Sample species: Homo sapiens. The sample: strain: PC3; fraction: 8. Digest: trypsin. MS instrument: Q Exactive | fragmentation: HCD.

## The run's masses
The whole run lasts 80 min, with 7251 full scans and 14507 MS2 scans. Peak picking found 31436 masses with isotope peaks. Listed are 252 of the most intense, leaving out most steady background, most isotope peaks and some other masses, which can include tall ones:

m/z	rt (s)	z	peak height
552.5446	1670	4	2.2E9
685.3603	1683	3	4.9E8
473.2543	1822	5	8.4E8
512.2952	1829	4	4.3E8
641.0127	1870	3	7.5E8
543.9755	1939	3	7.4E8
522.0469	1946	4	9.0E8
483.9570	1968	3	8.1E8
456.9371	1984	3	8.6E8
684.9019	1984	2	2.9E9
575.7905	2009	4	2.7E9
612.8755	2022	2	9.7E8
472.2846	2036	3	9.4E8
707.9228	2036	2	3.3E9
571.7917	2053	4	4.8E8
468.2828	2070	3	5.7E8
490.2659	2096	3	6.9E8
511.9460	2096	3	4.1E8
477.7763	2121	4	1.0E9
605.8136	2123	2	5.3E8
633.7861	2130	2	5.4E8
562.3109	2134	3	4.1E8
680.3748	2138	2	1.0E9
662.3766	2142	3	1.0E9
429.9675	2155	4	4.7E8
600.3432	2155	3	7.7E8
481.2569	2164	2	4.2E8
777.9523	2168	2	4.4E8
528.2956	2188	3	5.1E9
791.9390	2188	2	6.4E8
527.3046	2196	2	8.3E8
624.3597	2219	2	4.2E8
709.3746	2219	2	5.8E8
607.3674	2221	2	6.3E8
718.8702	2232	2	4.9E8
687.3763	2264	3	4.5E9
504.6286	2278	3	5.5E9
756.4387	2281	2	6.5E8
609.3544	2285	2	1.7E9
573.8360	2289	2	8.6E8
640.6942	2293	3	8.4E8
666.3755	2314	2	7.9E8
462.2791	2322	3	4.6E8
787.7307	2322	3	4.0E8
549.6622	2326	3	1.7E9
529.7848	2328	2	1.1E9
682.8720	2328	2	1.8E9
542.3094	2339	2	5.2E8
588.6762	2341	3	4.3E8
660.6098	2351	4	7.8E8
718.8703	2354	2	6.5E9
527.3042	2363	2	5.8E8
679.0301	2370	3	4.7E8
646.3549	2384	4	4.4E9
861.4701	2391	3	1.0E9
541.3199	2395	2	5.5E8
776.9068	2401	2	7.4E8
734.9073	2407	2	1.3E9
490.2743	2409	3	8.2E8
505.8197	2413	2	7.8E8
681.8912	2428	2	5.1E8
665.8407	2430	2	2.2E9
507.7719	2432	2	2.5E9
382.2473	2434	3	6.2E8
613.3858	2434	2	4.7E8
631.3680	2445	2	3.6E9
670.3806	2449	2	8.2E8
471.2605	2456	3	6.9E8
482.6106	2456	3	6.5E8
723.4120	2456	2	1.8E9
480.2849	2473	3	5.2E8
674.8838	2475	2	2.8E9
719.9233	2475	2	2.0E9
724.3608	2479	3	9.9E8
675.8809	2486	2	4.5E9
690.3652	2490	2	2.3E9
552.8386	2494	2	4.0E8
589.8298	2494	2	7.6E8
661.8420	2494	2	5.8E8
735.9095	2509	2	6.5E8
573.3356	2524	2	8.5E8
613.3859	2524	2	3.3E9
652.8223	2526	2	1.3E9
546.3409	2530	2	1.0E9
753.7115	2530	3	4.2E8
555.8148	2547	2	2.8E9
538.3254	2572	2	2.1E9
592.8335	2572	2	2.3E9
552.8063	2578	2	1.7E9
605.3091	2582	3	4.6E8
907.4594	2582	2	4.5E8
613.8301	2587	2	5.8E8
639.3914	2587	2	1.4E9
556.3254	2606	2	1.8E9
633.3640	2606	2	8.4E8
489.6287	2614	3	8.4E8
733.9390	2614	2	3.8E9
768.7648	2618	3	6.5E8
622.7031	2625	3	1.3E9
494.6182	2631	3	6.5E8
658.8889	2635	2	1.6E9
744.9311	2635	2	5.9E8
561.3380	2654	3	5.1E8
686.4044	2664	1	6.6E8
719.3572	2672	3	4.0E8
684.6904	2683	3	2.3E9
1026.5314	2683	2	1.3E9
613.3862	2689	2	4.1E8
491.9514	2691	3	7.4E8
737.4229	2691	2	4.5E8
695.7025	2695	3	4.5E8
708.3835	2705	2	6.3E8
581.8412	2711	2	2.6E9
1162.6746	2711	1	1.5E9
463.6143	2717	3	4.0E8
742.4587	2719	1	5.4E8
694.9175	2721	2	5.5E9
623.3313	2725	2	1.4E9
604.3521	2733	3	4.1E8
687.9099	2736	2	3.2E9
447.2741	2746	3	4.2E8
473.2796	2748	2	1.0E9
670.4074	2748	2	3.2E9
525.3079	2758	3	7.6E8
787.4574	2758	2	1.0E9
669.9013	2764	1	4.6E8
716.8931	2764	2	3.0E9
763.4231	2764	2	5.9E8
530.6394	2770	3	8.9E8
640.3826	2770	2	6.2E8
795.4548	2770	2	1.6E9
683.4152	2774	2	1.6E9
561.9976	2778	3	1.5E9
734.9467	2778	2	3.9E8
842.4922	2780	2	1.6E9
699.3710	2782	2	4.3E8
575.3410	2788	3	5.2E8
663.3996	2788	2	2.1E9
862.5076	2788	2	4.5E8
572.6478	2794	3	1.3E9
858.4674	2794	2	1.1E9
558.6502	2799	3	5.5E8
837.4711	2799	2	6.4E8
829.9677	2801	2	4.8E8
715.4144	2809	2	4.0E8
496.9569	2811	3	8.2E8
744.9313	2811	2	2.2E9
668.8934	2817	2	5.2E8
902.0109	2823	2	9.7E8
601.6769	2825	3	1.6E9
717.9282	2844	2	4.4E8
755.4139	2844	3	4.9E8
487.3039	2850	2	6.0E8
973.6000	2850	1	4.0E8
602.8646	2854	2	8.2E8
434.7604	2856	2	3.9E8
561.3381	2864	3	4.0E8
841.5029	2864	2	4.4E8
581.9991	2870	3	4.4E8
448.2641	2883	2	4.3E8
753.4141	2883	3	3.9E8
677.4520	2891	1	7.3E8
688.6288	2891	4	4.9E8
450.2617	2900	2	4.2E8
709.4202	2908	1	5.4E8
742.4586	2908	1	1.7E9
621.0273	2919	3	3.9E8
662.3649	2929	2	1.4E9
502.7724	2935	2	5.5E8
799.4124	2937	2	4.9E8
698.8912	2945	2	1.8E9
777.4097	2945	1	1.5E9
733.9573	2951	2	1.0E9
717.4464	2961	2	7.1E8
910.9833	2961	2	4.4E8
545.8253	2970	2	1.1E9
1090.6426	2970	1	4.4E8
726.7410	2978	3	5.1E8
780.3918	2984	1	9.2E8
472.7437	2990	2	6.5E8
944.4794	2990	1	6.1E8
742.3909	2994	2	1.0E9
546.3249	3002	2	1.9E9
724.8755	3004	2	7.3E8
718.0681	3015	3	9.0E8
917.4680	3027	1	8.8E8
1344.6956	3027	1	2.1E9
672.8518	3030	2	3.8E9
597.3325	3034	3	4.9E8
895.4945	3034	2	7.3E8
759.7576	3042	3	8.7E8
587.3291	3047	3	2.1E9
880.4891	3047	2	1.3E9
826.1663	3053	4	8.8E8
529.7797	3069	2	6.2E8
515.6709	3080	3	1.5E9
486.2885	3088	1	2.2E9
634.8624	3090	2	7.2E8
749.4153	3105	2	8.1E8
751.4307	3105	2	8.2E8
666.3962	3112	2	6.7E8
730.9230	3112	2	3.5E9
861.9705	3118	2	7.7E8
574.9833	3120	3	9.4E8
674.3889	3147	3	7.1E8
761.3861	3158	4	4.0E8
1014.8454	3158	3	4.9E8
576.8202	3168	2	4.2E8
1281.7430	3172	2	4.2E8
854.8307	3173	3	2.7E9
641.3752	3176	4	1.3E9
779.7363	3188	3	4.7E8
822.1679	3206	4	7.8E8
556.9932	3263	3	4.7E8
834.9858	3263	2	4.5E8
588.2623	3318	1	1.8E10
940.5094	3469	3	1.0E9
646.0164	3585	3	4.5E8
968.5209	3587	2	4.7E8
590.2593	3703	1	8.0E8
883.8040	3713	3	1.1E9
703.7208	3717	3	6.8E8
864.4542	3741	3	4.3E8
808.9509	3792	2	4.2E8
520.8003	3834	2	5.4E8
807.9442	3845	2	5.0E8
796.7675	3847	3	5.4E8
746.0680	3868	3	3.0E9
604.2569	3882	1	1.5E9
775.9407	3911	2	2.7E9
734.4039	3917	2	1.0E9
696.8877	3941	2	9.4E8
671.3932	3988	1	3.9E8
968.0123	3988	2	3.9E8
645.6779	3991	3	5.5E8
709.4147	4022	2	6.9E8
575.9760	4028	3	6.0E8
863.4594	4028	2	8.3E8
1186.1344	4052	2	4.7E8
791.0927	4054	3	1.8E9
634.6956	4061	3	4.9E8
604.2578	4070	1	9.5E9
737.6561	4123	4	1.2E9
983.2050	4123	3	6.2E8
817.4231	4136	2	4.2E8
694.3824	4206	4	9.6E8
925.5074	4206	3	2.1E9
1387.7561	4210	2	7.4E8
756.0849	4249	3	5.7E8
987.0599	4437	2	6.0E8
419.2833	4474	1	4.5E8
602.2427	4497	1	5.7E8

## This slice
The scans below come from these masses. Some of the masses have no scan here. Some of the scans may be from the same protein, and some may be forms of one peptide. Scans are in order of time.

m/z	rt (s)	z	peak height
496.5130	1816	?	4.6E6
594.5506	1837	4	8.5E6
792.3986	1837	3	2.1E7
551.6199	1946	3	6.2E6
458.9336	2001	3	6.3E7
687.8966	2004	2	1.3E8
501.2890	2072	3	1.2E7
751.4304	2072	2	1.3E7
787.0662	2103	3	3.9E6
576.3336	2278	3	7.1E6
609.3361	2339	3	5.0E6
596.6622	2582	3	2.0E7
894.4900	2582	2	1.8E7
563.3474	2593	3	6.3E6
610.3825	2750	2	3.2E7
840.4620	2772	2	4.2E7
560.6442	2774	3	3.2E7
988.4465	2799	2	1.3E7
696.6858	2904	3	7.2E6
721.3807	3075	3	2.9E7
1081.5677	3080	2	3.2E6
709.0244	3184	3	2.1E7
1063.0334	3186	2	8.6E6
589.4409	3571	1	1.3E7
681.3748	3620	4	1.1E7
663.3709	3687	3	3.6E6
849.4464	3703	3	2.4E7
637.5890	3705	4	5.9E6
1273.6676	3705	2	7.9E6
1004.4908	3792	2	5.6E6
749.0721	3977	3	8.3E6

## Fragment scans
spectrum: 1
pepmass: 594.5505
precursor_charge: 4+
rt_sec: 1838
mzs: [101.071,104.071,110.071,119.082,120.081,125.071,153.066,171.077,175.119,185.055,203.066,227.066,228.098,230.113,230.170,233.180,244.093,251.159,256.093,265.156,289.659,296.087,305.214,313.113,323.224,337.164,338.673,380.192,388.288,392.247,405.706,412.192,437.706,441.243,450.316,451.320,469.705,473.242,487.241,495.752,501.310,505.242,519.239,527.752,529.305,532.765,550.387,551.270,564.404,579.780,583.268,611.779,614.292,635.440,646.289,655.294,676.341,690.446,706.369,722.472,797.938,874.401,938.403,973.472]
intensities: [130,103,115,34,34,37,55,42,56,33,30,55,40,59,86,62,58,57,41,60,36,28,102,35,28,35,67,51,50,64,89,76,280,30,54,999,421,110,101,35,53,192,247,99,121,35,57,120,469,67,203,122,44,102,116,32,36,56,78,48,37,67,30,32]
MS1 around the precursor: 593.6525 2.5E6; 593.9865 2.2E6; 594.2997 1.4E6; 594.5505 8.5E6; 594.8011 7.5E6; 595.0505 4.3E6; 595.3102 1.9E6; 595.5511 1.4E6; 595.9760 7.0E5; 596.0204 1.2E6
Fragment ions:
ion	m/z
y1	451.320
y2	564.404
y3	635.440
y4	722.472
b1	392.247
b2	529.305
b2++	265.156
b3	676.341
b3++	338.673
b4++	412.192
b5	938.403
b5++	469.705
b6++	519.239
b7++	583.268
b8++	611.779
b9++	655.294
b5-CH4SO	874.401
b6-CH4SO	973.472
b9-H2O++	646.289
a2	501.310
internal DS-H2O	185.055
internal DS	203.066
internal TQ	230.113
internal QD	244.093
imm(Q)	101.071
imm(H)	110.071
intact tag	305.214
Best hit: (+304.21)-SHM(+15.99)M(+15.99)DVQGSTQDSAIK(+304.21) - 0.99

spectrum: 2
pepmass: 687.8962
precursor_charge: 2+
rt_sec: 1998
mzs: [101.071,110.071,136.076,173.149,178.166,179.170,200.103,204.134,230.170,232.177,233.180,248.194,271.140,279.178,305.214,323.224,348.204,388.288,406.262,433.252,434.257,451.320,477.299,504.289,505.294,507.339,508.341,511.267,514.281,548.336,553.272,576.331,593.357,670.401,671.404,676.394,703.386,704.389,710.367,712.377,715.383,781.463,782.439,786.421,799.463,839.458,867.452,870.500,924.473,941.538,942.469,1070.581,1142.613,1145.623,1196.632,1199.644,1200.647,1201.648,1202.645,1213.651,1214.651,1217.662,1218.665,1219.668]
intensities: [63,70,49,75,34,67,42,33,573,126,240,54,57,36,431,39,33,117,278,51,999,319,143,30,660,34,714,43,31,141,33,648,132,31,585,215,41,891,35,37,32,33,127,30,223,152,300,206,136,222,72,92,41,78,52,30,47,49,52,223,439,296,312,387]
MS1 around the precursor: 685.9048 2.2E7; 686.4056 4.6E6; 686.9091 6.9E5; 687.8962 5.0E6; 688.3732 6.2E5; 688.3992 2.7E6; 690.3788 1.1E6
Fragment ions:
ion	m/z
y1	451.320
y2	508.341
y3	671.404
y4	799.463
y5	870.500
y6	941.538
b1	434.257
b2	505.294
b3	576.331
b4	704.389
b5	867.452
b6	924.473
y4-NH3	782.439
a1	406.262
a2	477.299
a3	548.336
a4	676.394
a5	839.458
internal AQ	200.103
internal AAQ	271.140
imm(Q)	101.071
imm(Y)	136.076
intact tag	305.214
Best hit: (+304.21)-EAAQYGK(+304.21) - 0.99

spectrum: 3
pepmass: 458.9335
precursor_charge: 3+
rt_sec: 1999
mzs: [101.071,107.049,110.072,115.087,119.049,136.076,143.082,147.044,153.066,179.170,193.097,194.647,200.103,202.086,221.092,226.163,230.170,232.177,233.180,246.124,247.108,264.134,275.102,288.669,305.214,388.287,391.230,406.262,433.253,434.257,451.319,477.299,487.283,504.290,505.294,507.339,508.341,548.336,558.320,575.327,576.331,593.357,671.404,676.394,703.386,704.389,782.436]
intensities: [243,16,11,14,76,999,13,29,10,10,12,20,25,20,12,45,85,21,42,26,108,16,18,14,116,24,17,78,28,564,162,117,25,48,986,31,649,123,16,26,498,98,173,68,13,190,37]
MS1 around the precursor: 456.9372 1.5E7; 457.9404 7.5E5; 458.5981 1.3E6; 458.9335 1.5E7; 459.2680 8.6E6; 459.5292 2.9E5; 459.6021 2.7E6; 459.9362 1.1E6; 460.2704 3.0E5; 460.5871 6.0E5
Same neutral mass as scan 2, in a different charge state and at about the same time. The peaks in common include that scan's b1, b2, b3, b4, y1, y2 and y3.
Fragment ions:
ion	m/z
y1	451.319
y1++	226.163
y2	508.341
y3	671.404
b1	434.257
b2	505.294
b3	576.331
b4	704.389
y4-NH3	782.436
b2-H2O	487.283
b3-H2O	558.320
a1	406.262
a2	477.299
a3	548.336
a4	676.394
internal AA-CO	115.087
internal AA	143.082
internal YG-CO	193.097
internal AQ	200.103
internal YG	221.092
imm(Q)	101.071
imm(Y)	136.076
intact tag	305.214
Best hit: (+304.21)-EAAQYGK(+304.21) - 0.99

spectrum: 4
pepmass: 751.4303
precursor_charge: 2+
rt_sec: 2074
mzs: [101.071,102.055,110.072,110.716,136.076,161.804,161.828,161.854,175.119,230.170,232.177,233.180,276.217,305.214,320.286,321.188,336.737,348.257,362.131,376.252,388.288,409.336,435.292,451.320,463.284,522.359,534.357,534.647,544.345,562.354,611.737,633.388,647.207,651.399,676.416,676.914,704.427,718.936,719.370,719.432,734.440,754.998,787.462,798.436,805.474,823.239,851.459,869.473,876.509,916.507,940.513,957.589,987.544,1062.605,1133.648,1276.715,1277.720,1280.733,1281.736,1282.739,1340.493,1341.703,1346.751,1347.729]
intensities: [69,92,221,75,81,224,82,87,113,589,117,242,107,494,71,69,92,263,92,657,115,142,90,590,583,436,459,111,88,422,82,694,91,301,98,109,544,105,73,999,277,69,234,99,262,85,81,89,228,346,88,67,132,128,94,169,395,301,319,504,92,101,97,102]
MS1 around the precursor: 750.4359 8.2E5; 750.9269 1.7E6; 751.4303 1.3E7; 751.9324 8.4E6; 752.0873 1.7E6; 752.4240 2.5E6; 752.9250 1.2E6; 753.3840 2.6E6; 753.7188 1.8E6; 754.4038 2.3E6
Fragment ions:
ion	m/z
y1	451.320
y2	522.359
y3	651.399
y4	798.436
y5	869.473
y6	940.513
b1	376.252
b2	463.284
b3	562.354
b4	633.388
b5	704.427
b6	851.459
y4-CH4SO	734.440
y5-CH4SO	805.474
y6-CH4SO	876.509
y8-CH4SO	1062.605
b3-H2O	544.345
b6-CH4SO	787.462
b7-CH4SO	916.507
b8-CH4SO	987.544
a1	348.257
a2	435.292
a3	534.357
parent-CH4SO++	719.432
imm(E)	102.055
intact tag	305.214
Best hit: (+304.21)-ASVAAM(+15.99)EAK(+304.21) - 0.99

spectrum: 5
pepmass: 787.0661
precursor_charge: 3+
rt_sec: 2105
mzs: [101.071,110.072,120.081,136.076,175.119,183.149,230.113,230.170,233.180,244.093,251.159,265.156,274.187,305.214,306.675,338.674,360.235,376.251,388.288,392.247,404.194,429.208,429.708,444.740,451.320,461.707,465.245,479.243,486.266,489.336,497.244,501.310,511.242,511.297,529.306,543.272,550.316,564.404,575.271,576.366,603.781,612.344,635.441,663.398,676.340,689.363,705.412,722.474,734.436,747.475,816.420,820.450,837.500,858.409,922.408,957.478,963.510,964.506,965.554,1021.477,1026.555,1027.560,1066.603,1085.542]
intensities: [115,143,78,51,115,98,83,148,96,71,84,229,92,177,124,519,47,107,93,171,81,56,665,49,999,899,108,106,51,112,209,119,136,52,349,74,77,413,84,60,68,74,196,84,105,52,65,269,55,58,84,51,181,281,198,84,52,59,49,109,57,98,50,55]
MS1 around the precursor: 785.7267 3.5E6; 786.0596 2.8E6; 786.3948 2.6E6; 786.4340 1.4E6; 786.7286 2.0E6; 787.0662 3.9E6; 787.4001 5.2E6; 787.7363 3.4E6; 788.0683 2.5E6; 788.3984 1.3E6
Relative to scan 1, this peptide measures about 16.00 Da lighter. Shared peaks include that scan's b2, b2++, b3, b3++, y1, y2, y3 and y4. Shifted by that mass, divided by the ion's charge: that scan's b4++ to 404.194, b5 to 922.408, b5++ to 461.707, b6++ to 511.242, b7++ to 575.271.
Fragment ions:
ion	m/z
y1	451.320
y2	564.404
y3	635.441
y4	722.474
y5	837.500
y6	965.554
y7	1066.603
b1	392.247
b2	529.306
b2++	265.156
b3	676.340
b3++	338.674
b4++	404.194
b5	922.408
b5++	461.707
b6	1021.477
b6++	511.242
b7++	575.271
b8++	603.781
b2-H2O	511.297
b3-CH4SO	612.344
b5-CH4SO	858.409
b6-CH4SO	957.478
b7-CH4SO	1085.542
a2	501.310
internal TQ	230.113
internal QD	244.093
imm(Q)	101.071
imm(H)	110.072
intact tag	305.214
Best hit: (+304.21)-SHM(+15.99)MDVQGSTQDSAIK(+304.21) - 0.98

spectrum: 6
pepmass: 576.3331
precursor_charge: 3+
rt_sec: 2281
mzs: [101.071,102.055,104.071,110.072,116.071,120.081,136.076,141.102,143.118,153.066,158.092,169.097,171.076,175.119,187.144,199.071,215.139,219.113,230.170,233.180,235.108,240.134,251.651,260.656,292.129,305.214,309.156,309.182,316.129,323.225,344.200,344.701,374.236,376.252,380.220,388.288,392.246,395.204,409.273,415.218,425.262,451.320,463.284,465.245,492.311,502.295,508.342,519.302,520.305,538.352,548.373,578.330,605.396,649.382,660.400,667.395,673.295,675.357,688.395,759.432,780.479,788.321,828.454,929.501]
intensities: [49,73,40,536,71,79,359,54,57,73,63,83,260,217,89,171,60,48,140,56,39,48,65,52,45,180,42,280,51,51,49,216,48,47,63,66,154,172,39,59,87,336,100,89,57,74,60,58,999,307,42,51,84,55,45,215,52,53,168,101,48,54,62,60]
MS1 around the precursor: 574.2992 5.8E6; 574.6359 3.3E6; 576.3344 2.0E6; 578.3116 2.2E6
Fragment ions:
ion	m/z
y1	451.320
y2	538.352
y3	667.395
y4	780.479
b1	392.246
b2	520.305
b4	688.395
b5	759.432
y3-H2O	649.382
b2-H2O	502.295
b6-H2O	828.454
b7-H2O	929.501
a2	492.311
a4	660.400
internal PAA	240.134
imm(Q)	101.071
imm(E)	102.055
intact tag	305.214
Best hit: (+304.21)-SQPAASTLESK(+304.21) - 0.99

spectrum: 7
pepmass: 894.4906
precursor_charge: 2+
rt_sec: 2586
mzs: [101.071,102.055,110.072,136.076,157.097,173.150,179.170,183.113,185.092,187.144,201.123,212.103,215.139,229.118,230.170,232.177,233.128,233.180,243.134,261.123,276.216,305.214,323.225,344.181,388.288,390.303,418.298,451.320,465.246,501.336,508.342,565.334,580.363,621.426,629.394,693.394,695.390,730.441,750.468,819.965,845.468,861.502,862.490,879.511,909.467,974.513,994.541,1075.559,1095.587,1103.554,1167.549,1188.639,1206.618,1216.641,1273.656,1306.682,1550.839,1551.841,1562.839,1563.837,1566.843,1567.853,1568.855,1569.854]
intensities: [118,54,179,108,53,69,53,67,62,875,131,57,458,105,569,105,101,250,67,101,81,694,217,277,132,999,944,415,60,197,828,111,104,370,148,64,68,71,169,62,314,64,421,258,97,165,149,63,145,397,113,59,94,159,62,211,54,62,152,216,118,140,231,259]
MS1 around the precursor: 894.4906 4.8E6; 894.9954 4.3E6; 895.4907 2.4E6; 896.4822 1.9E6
Fragment ions:
ion	m/z
y1	451.320
y2	508.342
y3	621.426
y4	750.468
y5	879.511
y6	994.541
y7	1095.587
b1	418.298
b2	565.334
b3	693.394
b5	909.467
b7	1167.549
y5-H2O	861.502
y5-NH3	862.490
y8-NH3	1206.618
y9-CH4SO	1306.682
b2-CH4SO	501.336
b3-CH4SO	629.394
b4-CH4SO	730.441
b5-CH4SO	845.468
b6-CH4SO	974.513
b7-CH4SO	1103.554
b8-CH4SO	1216.641
b9-CH4SO	1273.656
a1	390.303
imm(Q)	101.071
imm(E)	102.055
intact tag	305.214
Best hit: (+304.21)-IM(+15.99)QTDEEIGK(+304.21) - 0.99

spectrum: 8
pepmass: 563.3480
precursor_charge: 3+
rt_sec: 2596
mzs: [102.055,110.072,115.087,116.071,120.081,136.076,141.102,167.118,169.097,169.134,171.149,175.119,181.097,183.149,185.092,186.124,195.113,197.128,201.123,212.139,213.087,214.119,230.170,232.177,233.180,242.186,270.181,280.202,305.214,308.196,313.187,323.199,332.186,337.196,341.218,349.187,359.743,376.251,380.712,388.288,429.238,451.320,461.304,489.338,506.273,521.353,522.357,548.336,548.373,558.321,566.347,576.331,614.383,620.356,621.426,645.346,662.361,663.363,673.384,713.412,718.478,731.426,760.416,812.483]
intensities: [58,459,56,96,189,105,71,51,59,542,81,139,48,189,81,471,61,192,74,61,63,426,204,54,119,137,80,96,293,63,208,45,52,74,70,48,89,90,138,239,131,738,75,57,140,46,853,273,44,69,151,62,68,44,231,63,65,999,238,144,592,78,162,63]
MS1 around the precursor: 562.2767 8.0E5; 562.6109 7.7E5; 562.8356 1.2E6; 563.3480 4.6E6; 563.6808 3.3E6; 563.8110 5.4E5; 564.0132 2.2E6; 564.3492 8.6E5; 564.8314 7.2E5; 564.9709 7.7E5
Fragment ions:
ion	m/z
y1	451.320
y2	522.357
y3	621.426
y4	718.478
y4++	359.743
b2	548.336
b3	663.363
b3++	332.186
b4	760.416
b4++	380.712
b5++	429.238
b3-H2O	645.346
internal PPI	308.196
intact tag	305.214
Best hit: DK(+304.21)DPPIPVAK(+304.21) - 0.99

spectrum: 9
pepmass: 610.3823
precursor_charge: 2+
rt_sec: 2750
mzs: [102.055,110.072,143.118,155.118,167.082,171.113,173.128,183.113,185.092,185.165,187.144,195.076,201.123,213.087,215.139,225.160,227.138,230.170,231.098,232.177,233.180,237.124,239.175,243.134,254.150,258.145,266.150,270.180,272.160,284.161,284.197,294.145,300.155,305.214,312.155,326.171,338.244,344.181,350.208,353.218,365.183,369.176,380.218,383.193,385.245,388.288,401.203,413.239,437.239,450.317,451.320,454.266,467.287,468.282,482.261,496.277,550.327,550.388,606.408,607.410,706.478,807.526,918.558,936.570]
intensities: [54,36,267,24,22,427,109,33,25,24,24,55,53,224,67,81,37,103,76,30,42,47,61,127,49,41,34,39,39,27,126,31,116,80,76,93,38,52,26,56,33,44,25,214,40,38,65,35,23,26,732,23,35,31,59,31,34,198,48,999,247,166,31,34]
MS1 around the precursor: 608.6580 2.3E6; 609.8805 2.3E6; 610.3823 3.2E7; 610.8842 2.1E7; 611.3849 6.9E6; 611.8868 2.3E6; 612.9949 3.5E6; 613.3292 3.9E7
Fragment ions:
ion	m/z
y1	451.320
y2	550.388
y3	607.410
y4	706.478
y5	807.526
y6	936.570
b2	171.113
b3	284.197
b4	413.239
y6-H2O	918.558
b5-H2O	496.277
a2	143.118
a4	385.245
internal TV-CO	173.128
internal TV-H2O	183.113
internal TV	201.123
internal ET-H2O	213.087
internal LE-CO	215.139
internal ET	231.098
internal LE	243.134
internal TVG	258.145
internal GLE	300.155
internal LET-H2O	326.171
internal LET	344.181
internal GLET	401.203
imm(E)	102.055
intact tag	305.214
Best hit: IGLETVGVK(+304.21) - 0.99

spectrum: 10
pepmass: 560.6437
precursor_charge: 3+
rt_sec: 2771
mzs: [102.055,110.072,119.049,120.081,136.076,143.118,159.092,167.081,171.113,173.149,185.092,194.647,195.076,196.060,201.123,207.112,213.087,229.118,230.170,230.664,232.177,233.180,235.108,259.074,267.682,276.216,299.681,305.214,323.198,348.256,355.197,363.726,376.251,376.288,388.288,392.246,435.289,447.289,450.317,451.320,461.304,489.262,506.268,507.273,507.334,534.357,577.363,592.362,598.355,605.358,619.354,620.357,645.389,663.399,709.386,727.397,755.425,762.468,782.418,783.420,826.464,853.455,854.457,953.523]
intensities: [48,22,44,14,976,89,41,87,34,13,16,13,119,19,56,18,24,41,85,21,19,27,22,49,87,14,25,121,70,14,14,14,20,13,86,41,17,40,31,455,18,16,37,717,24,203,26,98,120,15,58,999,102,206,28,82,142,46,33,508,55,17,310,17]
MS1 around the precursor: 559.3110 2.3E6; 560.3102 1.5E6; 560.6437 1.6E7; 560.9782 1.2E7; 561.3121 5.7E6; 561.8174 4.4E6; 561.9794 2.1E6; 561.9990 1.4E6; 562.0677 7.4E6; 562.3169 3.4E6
Fragment ions:
ion	m/z
y1	451.320
y2	598.355
y2++	299.681
y3	727.397
y4	826.464
b1	392.246
b2	507.273
b3	620.357
b4	783.420
b5	854.457
b6	953.523
y2-CH4SO	534.357
y2-CH4SO++	267.682
y3-CH4SO	663.399
y3-H2O	709.386
y3-H2O++	355.197
y4-CH4SO	762.468
b2-H2O	489.262
a3	592.362
a4	755.425
internal AV-CO	143.118
internal AV	171.113
internal DL-CO	201.123
internal YA-CO	207.112
internal DL	229.118
internal YA	235.108
imm(E)	102.055
imm(Y)	136.076
intact tag	305.214
Best hit: (+304.21)-SDLYAVEM(+15.99)K(+304.21) - 0.99

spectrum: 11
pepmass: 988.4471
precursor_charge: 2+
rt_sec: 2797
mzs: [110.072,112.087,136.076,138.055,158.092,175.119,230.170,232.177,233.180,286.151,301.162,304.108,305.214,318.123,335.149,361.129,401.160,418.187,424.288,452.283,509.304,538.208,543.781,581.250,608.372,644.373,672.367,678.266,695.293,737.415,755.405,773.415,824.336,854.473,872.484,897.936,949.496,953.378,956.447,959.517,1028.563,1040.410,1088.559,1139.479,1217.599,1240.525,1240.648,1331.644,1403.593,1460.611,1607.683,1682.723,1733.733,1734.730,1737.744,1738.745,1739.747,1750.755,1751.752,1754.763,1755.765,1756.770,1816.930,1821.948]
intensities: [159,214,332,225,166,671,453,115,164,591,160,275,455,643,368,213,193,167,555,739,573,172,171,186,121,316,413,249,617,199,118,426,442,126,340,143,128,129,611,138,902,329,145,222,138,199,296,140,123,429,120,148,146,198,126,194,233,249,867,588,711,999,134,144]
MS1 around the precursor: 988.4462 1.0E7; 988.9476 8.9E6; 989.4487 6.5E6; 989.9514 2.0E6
Fragment ions:
ion	m/z
y1	175.119
y2	335.149
b1	452.283
b2	509.304
b3	672.367
b4	773.415
b5	872.484
b6	959.517
b7	1088.559
b8	1217.599
b9	1331.644
y1-NH3	158.092
y2-NH3	318.123
y3-CH4SO	418.187
y4-CH4SO	581.250
y5-CH4SO	695.293
y6-CH4SO	824.336
y7-CH4SO	953.378
y8-CH4SO	1040.410
y9-CH4SO	1139.479
y10-CH4SO	1240.525
y11-CH4SO	1403.593
y12-CH4SO	1460.611
b4-H2O	755.405
b5-H2O	854.473
a1	424.288
a3	644.373
parent-CH4SO++	956.447
imm(R-NH3)	112.087
imm(Y)	136.076
intact tag	305.214
Best hit: (+304.21)-FGYTVSEENYM(+15.99)C(+57.02)R - 0.99
Apparently also in the isolation window: (+304.21)-GFVEPDHYVVVGAQR (2+, m/z 989.03): b3 608.372, b4 737.415, b6 949.496, y9 1028.563, y11 1240.648

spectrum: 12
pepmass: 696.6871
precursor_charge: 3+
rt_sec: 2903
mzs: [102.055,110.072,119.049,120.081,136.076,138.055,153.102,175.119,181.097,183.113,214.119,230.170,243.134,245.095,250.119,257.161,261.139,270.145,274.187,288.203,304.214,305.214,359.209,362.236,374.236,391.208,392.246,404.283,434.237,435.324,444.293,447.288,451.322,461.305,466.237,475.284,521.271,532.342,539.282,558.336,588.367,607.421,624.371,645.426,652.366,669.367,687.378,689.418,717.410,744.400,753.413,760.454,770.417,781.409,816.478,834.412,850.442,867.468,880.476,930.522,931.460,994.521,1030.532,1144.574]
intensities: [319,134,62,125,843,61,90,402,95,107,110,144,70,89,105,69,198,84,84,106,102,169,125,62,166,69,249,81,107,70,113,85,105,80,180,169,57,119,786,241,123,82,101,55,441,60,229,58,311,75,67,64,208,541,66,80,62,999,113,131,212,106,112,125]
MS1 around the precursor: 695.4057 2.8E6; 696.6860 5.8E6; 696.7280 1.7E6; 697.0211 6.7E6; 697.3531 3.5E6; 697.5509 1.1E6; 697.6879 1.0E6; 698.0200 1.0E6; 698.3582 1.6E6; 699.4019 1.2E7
Fragment ions:
ion	m/z
y1	175.119
y2	274.187
y4	444.293
y5	558.336
y6	687.378
y7	834.412
y8	931.460
y8++	466.237
b1	392.246
b2	539.282
b3	652.366
b4	781.409
b5	880.476
b6	994.521
y2-NH3	257.161
y6-H2O	669.367
y7-CH4SO	770.417
y8-CH4SO	867.468
y8-CH4SO++	434.237
y9-CH4SO	1030.532
y10-CH4SO	1144.574
b2-CH4SO	475.284
b2-H2O	521.271
b3-CH4SO	588.367
b4-CH4SO	717.410
b5-CH4SO	816.478
b6-CH4SO	930.522
a3	624.371
a4	753.413
internal VN	214.119
internal LE	243.134
internal PM(+15.99)	245.095
imm(E)	102.055
imm(Y)	136.076
intact tag	305.214
Best hit: (+304.21)-SM(+15.99)LEVNYPM(+15.99)ENGIVR - 0.99

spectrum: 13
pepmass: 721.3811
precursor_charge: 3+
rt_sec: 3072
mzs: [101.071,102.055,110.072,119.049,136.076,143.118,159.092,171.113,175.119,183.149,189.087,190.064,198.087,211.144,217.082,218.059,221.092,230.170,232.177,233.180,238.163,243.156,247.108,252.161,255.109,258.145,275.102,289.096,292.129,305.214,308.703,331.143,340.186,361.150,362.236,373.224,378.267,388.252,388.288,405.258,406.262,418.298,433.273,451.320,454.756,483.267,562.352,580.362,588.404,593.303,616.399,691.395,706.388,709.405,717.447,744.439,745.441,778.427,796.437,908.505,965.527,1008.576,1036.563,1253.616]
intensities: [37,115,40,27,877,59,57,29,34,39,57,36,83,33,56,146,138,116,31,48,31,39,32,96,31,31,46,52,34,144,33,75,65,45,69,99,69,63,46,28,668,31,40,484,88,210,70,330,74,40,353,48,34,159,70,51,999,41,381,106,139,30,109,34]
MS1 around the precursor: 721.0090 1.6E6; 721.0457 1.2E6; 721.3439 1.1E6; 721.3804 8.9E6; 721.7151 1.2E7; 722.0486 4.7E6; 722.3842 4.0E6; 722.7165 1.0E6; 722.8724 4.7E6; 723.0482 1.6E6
Fragment ions:
ion	m/z
y1	451.320
y2	580.362
y3	709.405
y4	796.437
b1	406.262
b3	616.399
b4	745.441
b5	908.505
b6	965.527
b7	1036.563
b9	1253.616
y2-H2O	562.352
y3-H2O	691.395
y4-H2O	778.427
a1	378.267
a3	588.404
a4	717.447
internal GL-CO	143.118
internal GL	171.113
internal PL-CO	183.149
internal SE-CO	189.087
internal C(+57.02)G-CO	190.064
internal PL	211.144
internal SE	217.082
internal C(+57.02)G	218.059
internal YG	221.092
internal GLS	258.145
internal GAC(+57.02)	289.096
internal YGA	292.129
internal C(+57.02)GL	331.143
internal PLE	340.186
imm(E)	102.055
imm(Y)	136.076
intact tag	305.214
Best hit: (+304.21)-TPLEYGAC(+57.02)GLSEEK(+304.21) - 0.99

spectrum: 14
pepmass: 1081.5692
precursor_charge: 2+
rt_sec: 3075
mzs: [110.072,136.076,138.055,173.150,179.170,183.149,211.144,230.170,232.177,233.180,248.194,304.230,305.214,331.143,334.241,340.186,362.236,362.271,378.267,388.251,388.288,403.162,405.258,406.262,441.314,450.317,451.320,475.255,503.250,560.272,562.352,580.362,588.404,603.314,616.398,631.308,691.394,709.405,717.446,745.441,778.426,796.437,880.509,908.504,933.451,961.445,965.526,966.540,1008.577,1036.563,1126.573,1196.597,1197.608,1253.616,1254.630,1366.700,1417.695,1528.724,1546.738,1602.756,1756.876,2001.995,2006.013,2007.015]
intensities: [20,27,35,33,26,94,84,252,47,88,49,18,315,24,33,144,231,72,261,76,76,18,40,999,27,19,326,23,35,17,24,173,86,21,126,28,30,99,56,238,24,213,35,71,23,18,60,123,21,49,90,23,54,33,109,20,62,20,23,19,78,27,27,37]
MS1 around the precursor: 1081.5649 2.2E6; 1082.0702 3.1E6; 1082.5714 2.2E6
The same neutral mass as scan 13, in a different charge state and at about the same time. Recurring here: that scan's b5, b6, b7, b9, y1, y2, y3 and y4.
Fragment ions:
ion	m/z
y1	451.320
y2	580.362
y3	709.405
y4	796.437
y6	966.540
y7	1126.573
y8	1197.608
y9	1254.630
y10	1417.695
y11	1546.738
y13	1756.876
b1	406.262
b3	616.398
b4	745.441
b5	908.504
b6	965.526
b7	1036.563
b8	1196.597
b9	1253.616
b10	1366.700
y2-H2O	562.352
y3-H2O	691.394
y4-H2O	778.426
y11-H2O	1528.724
a1	378.267
a3	588.404
a4	717.446
a5	880.509
internal PL-CO	183.149
internal PL	211.144
internal C(+57.02)GL	331.143
internal PLE	340.186
internal PLEY	503.250
internal PLEYG	560.272
internal PLEYGA	631.308
imm(Y)	136.076
intact tag	305.214
Best hit: (+304.21)-TPLEYGAC(+57.02)GLSEEK(+304.21) - 0.99

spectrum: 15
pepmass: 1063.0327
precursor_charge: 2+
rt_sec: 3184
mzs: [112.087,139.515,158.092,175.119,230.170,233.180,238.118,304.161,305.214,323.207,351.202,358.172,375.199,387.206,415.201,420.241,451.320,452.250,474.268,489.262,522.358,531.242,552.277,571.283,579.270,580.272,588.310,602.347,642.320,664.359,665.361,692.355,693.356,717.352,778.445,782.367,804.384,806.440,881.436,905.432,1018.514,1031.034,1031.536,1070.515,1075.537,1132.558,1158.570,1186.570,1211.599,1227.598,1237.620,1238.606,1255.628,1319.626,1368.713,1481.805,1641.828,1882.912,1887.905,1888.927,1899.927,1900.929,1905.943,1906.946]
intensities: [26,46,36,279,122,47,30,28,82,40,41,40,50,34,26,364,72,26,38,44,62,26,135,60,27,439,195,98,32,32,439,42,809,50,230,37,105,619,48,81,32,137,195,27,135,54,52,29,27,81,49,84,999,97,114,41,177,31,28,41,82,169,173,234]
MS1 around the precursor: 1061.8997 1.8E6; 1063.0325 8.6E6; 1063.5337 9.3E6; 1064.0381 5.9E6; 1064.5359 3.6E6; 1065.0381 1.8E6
Fragment ions:
ion	m/z
y1	175.119
y2	304.161
y3	375.199
y4	474.268
y5	588.310
y6	717.352
y7	804.384
y8	905.432
y9	1018.514
y10	1075.537
y12	1319.626
b1	420.241
b2	580.272
b3	693.356
b4	806.440
y1-NH3	158.092
y3-NH3	358.172
y5-NH3	571.283
y11-CH4SO	1158.570
y12-CH4SO	1255.628
y13-CH4SO	1368.713
y14-CH4SO	1481.805
y15-CH4SO	1641.828
a2	552.277
a3	665.361
a4	778.445
parent-CH4SO++	1031.034
internal C(+57.02)LI	387.206
internal IPM(+15.99)G	415.201
imm(R-NH3)	112.087
intact tag	305.214
parent-CH4SO++ isotope	1031.536
Best hit: (+304.21)-DC(+57.02)LIPM(+15.99)GITSENVAER - 0.99

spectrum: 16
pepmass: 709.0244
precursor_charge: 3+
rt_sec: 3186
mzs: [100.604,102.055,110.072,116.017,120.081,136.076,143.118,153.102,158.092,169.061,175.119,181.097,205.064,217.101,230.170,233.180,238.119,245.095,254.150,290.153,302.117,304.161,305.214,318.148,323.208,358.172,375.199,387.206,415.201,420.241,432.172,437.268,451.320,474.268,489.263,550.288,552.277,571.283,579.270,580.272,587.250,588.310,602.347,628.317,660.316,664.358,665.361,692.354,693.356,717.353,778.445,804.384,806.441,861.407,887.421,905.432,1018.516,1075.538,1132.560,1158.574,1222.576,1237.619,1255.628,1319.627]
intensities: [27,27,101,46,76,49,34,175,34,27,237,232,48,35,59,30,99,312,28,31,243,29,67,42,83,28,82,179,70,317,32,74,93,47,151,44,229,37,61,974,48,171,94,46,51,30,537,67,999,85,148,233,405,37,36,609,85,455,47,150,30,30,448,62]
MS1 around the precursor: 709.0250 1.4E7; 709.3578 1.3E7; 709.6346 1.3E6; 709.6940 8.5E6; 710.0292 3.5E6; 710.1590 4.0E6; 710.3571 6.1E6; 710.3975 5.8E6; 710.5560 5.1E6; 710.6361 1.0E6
Same neutral mass as scan 15, in a different charge state and at about the same time. Shared peaks include that scan's y4, y5, y6, y7, y8, y9, y10 and y12.
Fragment ions:
ion	m/z
y1	175.119
y2	304.161
y3	375.199
y4	474.268
y5	588.310
y6	717.353
y7	804.384
y8	905.432
y9	1018.516
y10	1075.538
y11	1222.576
y12	1319.627
y12++	660.316
b1	420.241
b2	580.272
b3	693.356
b4	806.441
y1-NH3	158.092
y3-NH3	358.172
y5-NH3	571.283
y8-H2O	887.421
y11-CH4SO	1158.574
y12-CH4SO	1255.628
y12-CH4SO++	628.317
a2	552.277
a3	665.361
a4	778.445
internal M(+15.99)G	205.064
internal PM(+15.99)-CO	217.101
internal PM(+15.99)	245.095
internal PM(+15.99)G	302.117
internal M(+15.99)GI	318.148
internal C(+57.02)LI	387.206
internal IPM(+15.99)G	415.201
internal TSEN	432.172
imm(E)	102.055
intact tag	305.214
Best hit: (+304.21)-DC(+57.02)LIPM(+15.99)GITSENVAER - 0.99

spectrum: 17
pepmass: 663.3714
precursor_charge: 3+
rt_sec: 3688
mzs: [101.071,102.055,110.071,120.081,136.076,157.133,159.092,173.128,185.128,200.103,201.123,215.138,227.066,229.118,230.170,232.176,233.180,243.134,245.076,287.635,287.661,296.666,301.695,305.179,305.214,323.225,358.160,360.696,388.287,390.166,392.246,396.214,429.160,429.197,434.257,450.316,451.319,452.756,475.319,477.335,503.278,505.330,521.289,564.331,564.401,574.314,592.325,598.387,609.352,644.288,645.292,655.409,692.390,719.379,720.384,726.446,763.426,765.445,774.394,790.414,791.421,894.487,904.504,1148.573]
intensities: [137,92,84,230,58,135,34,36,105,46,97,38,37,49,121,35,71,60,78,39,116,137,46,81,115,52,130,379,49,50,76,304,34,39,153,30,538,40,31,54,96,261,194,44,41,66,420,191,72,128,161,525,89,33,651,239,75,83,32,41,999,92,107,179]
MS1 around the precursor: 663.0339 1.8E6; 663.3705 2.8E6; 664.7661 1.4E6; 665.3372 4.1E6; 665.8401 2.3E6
Fragment ions:
ion	m/z
y1	451.319
y2	598.387
y3	655.409
y4	726.446
b1	434.257
b2	521.289
b3	592.325
b4	720.384
b5	791.421
b6	904.504
b8	1148.573
b2-H2O	503.278
b3-H2O	574.314
b5-NH3	774.394
a3	564.331
a4	692.390
a5	763.426
internal AI-CO	157.133
internal AI	185.128
internal AQ	200.103
internal DL-CO	201.123
internal IE-CO	215.138
internal ED-H2O	227.066
internal DL	229.118
internal IE	243.134
internal ED	245.076
internal IED	358.160
internal AIED	429.197
imm(Q)	101.071
imm(E)	102.055
imm(F)	120.081
intact tag	305.214
Best hit: (+304.21)-ESAQAIEDLAGFK(+304.21) via the M+1 peak - 0.99

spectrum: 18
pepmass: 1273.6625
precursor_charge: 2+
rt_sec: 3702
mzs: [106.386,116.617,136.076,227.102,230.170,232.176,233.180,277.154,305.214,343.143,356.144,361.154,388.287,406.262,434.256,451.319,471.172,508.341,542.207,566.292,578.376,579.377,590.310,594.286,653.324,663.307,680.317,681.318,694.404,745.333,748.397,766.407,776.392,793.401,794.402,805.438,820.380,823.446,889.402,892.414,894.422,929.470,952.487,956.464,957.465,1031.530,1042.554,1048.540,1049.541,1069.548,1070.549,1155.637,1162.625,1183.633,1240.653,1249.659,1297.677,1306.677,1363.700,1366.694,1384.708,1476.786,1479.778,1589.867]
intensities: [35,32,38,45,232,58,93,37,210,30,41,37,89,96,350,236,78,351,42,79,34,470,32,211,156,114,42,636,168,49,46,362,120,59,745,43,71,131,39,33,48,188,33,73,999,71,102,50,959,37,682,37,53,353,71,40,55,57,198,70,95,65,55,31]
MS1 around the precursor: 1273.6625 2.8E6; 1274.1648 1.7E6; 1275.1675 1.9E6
Fragment ions:
ion	m/z
y1	451.319
y2	508.341
y3	579.377
y4	694.404
y5	823.446
y6	952.487
y7	1049.541
y8	1162.625
y9	1249.659
y10	1306.677
y11	1363.700
y12	1476.786
y13	1589.867
b1	434.256
b2	594.286
b3	681.318
b4	794.402
b5	957.465
b6	1070.549
b7	1183.633
b8	1240.653
b9	1297.677
b10	1384.708
y5-H2O	805.438
y7-H2O	1031.530
b3-H2O	663.307
b4-H2O	776.392
b10-H2O	1366.694
b11-H2O	1479.778
a1	406.262
a2	566.292
a3	653.324
a4	766.407
a5	929.470
a6	1042.554
a7	1155.637
internal PE	227.102
internal IY	277.154
internal C(+57.02)SI-H2O	343.143
internal PEE	356.144
internal C(+57.02)SI	361.154
internal PEED	471.172
internal PEEDA	542.207
imm(Y)	136.076
intact tag	305.214
Best hit: (+304.21)-EC(+57.02)SIYLIGGSIPEEDAGK(+304.21) - 0.99

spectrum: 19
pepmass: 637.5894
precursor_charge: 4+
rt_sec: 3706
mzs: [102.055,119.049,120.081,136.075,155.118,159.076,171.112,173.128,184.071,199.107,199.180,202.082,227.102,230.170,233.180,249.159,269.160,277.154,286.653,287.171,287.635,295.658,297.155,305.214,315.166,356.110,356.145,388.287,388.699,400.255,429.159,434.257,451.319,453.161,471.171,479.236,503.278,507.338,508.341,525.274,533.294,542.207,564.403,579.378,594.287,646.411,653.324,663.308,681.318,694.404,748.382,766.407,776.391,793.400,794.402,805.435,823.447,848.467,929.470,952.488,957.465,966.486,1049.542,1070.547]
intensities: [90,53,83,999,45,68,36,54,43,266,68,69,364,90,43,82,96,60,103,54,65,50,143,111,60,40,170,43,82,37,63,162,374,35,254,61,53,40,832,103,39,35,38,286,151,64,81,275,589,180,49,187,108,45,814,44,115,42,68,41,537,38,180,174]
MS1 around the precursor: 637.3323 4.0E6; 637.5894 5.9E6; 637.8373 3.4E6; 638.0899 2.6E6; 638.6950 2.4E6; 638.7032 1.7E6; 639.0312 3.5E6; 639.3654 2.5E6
Fragment ions:
ion	m/z
y1	451.319
y2	508.341
y3	579.378
y4	694.404
y5	823.447
y6	952.488
y7	1049.542
y7++	525.274
b1	434.257
b2	594.287
b3	681.318
b4	794.402
b5	957.465
b6	1070.547
y5-H2O	805.435
b3-H2O	663.308
b4-H2O	776.391
a3	653.324
a4	766.407
a5	929.470
internal IG	171.112
internal GGS-H2O	184.071
internal PE-CO	199.107
internal GGS	202.082
internal PE	227.102
internal IY-CO	249.159
internal IY	277.154
internal IGGS	315.166
internal PEE	356.145
internal PEED	471.171
internal PEEDA	542.207
imm(E)	102.055
imm(Y)	136.075
intact tag	305.214
Best hit: (+304.21)-EC(+57.02)SIYLIGGSIPEEDAGK(+304.21) via the M+1 peak - 0.99

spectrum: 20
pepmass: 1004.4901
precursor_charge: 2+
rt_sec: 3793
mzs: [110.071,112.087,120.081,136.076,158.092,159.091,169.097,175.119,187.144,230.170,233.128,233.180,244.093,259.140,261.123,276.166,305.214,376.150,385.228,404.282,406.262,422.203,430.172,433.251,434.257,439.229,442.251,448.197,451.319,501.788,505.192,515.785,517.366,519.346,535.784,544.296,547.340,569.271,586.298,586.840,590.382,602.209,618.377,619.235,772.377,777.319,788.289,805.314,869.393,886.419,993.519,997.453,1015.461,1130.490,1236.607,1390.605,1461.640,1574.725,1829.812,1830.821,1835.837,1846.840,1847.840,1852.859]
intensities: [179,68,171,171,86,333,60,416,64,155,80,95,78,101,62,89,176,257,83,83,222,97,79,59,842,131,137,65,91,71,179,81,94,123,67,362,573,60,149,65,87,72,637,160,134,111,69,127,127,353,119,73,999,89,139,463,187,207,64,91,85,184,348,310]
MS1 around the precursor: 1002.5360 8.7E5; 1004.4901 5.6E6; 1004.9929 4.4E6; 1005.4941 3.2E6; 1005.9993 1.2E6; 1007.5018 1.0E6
Fragment ions:
ion	m/z
y1	175.119
y2	276.166
y3	439.229
y4	586.298
y5	772.377
y6	886.419
y7	1015.461
y8	1130.490
y10	1390.605
y11	1461.640
y12	1574.725
b1	434.257
b2	547.340
b3	618.377
b6	993.519
b8	1236.607
y1-NH3	158.092
y2-NH3	259.140
y3-NH3	422.203
y4-NH3	569.271
y6-NH3	869.393
y7-H2O	997.453
a1	406.262
a2	519.346
a3	590.382
internal AP	169.097
internal PY-CO	233.128
internal EN	244.093
internal PY	261.123
internal PYD	376.150
internal ENW	430.172
internal NWF	448.197
internal PYDE	505.192
internal PYDEN	619.235
internal PYDENW	805.314
imm(R-NH3)	112.087
imm(F)	120.081
imm(Y)	136.076
imm(W)	159.091
intact tag	305.214
Best hit: (+304.21)-ELAPYDENWFYTR - 0.99

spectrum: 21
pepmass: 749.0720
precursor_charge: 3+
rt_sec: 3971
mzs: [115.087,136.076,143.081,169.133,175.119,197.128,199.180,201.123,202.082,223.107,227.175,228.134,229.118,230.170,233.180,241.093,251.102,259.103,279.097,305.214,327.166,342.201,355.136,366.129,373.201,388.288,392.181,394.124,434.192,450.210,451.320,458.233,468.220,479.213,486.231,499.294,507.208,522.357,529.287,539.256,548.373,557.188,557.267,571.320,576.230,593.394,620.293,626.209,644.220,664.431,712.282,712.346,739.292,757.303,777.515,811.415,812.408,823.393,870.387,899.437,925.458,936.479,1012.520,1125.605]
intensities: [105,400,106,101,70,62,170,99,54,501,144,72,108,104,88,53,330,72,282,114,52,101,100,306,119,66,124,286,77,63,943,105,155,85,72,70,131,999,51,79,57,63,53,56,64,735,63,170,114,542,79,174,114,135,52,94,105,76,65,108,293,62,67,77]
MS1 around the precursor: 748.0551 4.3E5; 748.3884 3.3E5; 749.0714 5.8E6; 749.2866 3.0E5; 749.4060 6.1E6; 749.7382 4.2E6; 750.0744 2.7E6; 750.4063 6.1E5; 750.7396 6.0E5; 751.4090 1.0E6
Fragment ions:
ion	m/z
y1	451.320
y2	522.357
y3	593.394
y4	664.431
y5	777.515
b2	251.102
b3	366.129
b5	644.220
b6	757.303
b7	870.387
b5-H2O	626.209
b6-H2O	739.292
a2	223.107
internal AA-CO	115.087
internal AA	143.081
internal LI-CO	199.180
internal DL-CO	201.123
internal GGS	202.082
internal LI	227.175
internal IGG	228.134
internal DL	229.118
internal GGGS	259.103
internal YD	279.097
internal DLI	342.201
internal YDL	392.181
internal DYD	394.124
internal DYDL	507.208
internal YDYD	557.188
imm(Y)	136.076
intact tag	305.214
Best hit: SYDYDLIIIGGGSGGLAAAK(+304.21) - 0.99

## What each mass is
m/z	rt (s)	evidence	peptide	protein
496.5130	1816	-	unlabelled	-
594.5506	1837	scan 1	(+304.21)-SHM(+15.99)M(+15.99)DVQGSTQDSAIK(+304.21)	PDIA4
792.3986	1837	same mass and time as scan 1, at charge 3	(+304.21)-SHM(+15.99)M(+15.99)DVQGSTQDSAIK(+304.21)	PDIA4
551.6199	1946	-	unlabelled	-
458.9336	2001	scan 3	(+304.21)-EAAQYGK(+304.21)	TXNRD1
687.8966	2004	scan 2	(+304.21)-EAAQYGK(+304.21)	TXNRD1
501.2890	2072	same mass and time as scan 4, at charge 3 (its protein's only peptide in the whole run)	(+304.21)-ASVAAM(+15.99)EAK(+304.21)	TP53BP1 (rests on one peptide)
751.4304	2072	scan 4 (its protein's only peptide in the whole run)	(+304.21)-ASVAAM(+15.99)EAK(+304.21)	TP53BP1 (rests on one peptide)
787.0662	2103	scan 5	(+304.21)-SHM(+15.99)MDVQGSTQDSAIK(+304.21)	PDIA4
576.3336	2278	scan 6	(+304.21)-SQPAASTLESK(+304.21)	MKI67
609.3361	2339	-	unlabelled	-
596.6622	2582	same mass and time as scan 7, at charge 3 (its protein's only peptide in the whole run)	(+304.21)-IM(+15.99)QTDEEIGK(+304.21)	DRAP1 (rests on one peptide)
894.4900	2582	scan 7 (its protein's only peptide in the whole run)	(+304.21)-IM(+15.99)QTDEEIGK(+304.21)	DRAP1 (rests on one peptide)
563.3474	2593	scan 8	DK(+304.21)DPPIPVAK(+304.21)	PDIA4
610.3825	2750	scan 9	IGLETVGVK(+304.21)	TXNRD1
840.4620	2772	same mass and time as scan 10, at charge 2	(+304.21)-SDLYAVEM(+15.99)K(+304.21)	NIT2
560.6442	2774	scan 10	(+304.21)-SDLYAVEM(+15.99)K(+304.21)	NIT2
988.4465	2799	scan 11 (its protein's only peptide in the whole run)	(+304.21)-FGYTVSEENYM(+15.99)C(+57.02)R	GNPNAT1 (rests on one peptide)
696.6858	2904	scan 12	(+304.21)-SM(+15.99)LEVNYPM(+15.99)ENGIVR	ACTR2
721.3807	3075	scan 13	(+304.21)-TPLEYGAC(+57.02)GLSEEK(+304.21)	TXNRD1
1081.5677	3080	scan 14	(+304.21)-TPLEYGAC(+57.02)GLSEEK(+304.21)	TXNRD1
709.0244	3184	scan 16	(+304.21)-DC(+57.02)LIPM(+15.99)GITSENVAER	ACAA1
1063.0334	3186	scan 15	(+304.21)-DC(+57.02)LIPM(+15.99)GITSENVAER	ACAA1
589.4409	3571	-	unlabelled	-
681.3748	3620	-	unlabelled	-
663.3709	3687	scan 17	(+304.21)-ESAQAIEDLAGFK(+304.21) via the M+1 peak	MKI67
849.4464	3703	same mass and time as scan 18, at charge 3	(+304.21)-EC(+57.02)SIYLIGGSIPEEDAGK(+304.21)	NIT2
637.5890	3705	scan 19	(+304.21)-EC(+57.02)SIYLIGGSIPEEDAGK(+304.21) via the M+1 peak	NIT2
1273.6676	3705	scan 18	(+304.21)-EC(+57.02)SIYLIGGSIPEEDAGK(+304.21)	NIT2
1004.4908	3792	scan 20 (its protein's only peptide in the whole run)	(+304.21)-ELAPYDENWFYTR	RPS19 (rests on one peptide)
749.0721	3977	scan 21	SYDYDLIIIGGGSGGLAAAK(+304.21)	TXNRD1

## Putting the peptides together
- Scans 1, 5 and 8: 2 peptides of Protein disulfide-isomerase A4 (PDIA4, P13667). These scans cover residues 110-119 and 371-386 of its 645 residues.
- Scans 2, 3, 9, 13, 14 and 21: 4 peptides of Thioredoxin reductase 1, cytoplasmic (TXNRD1, Q16881). These scans cover residues 160-186, 450-458 and 526-539 of its 649 residues.
- Scans 6 and 17: 2 peptides of Proliferation marker protein Ki-67 (MKI67, P46013). These scans cover residues 2792-2804 and 3207-3217 of its 3256 residues.
- Scans 10, 18 and 19: 2 peptides of Omega-amidase NIT2 (NIT2, Q9NQR4). These scans cover residues 75-92 and 266-274 of its 276 residues.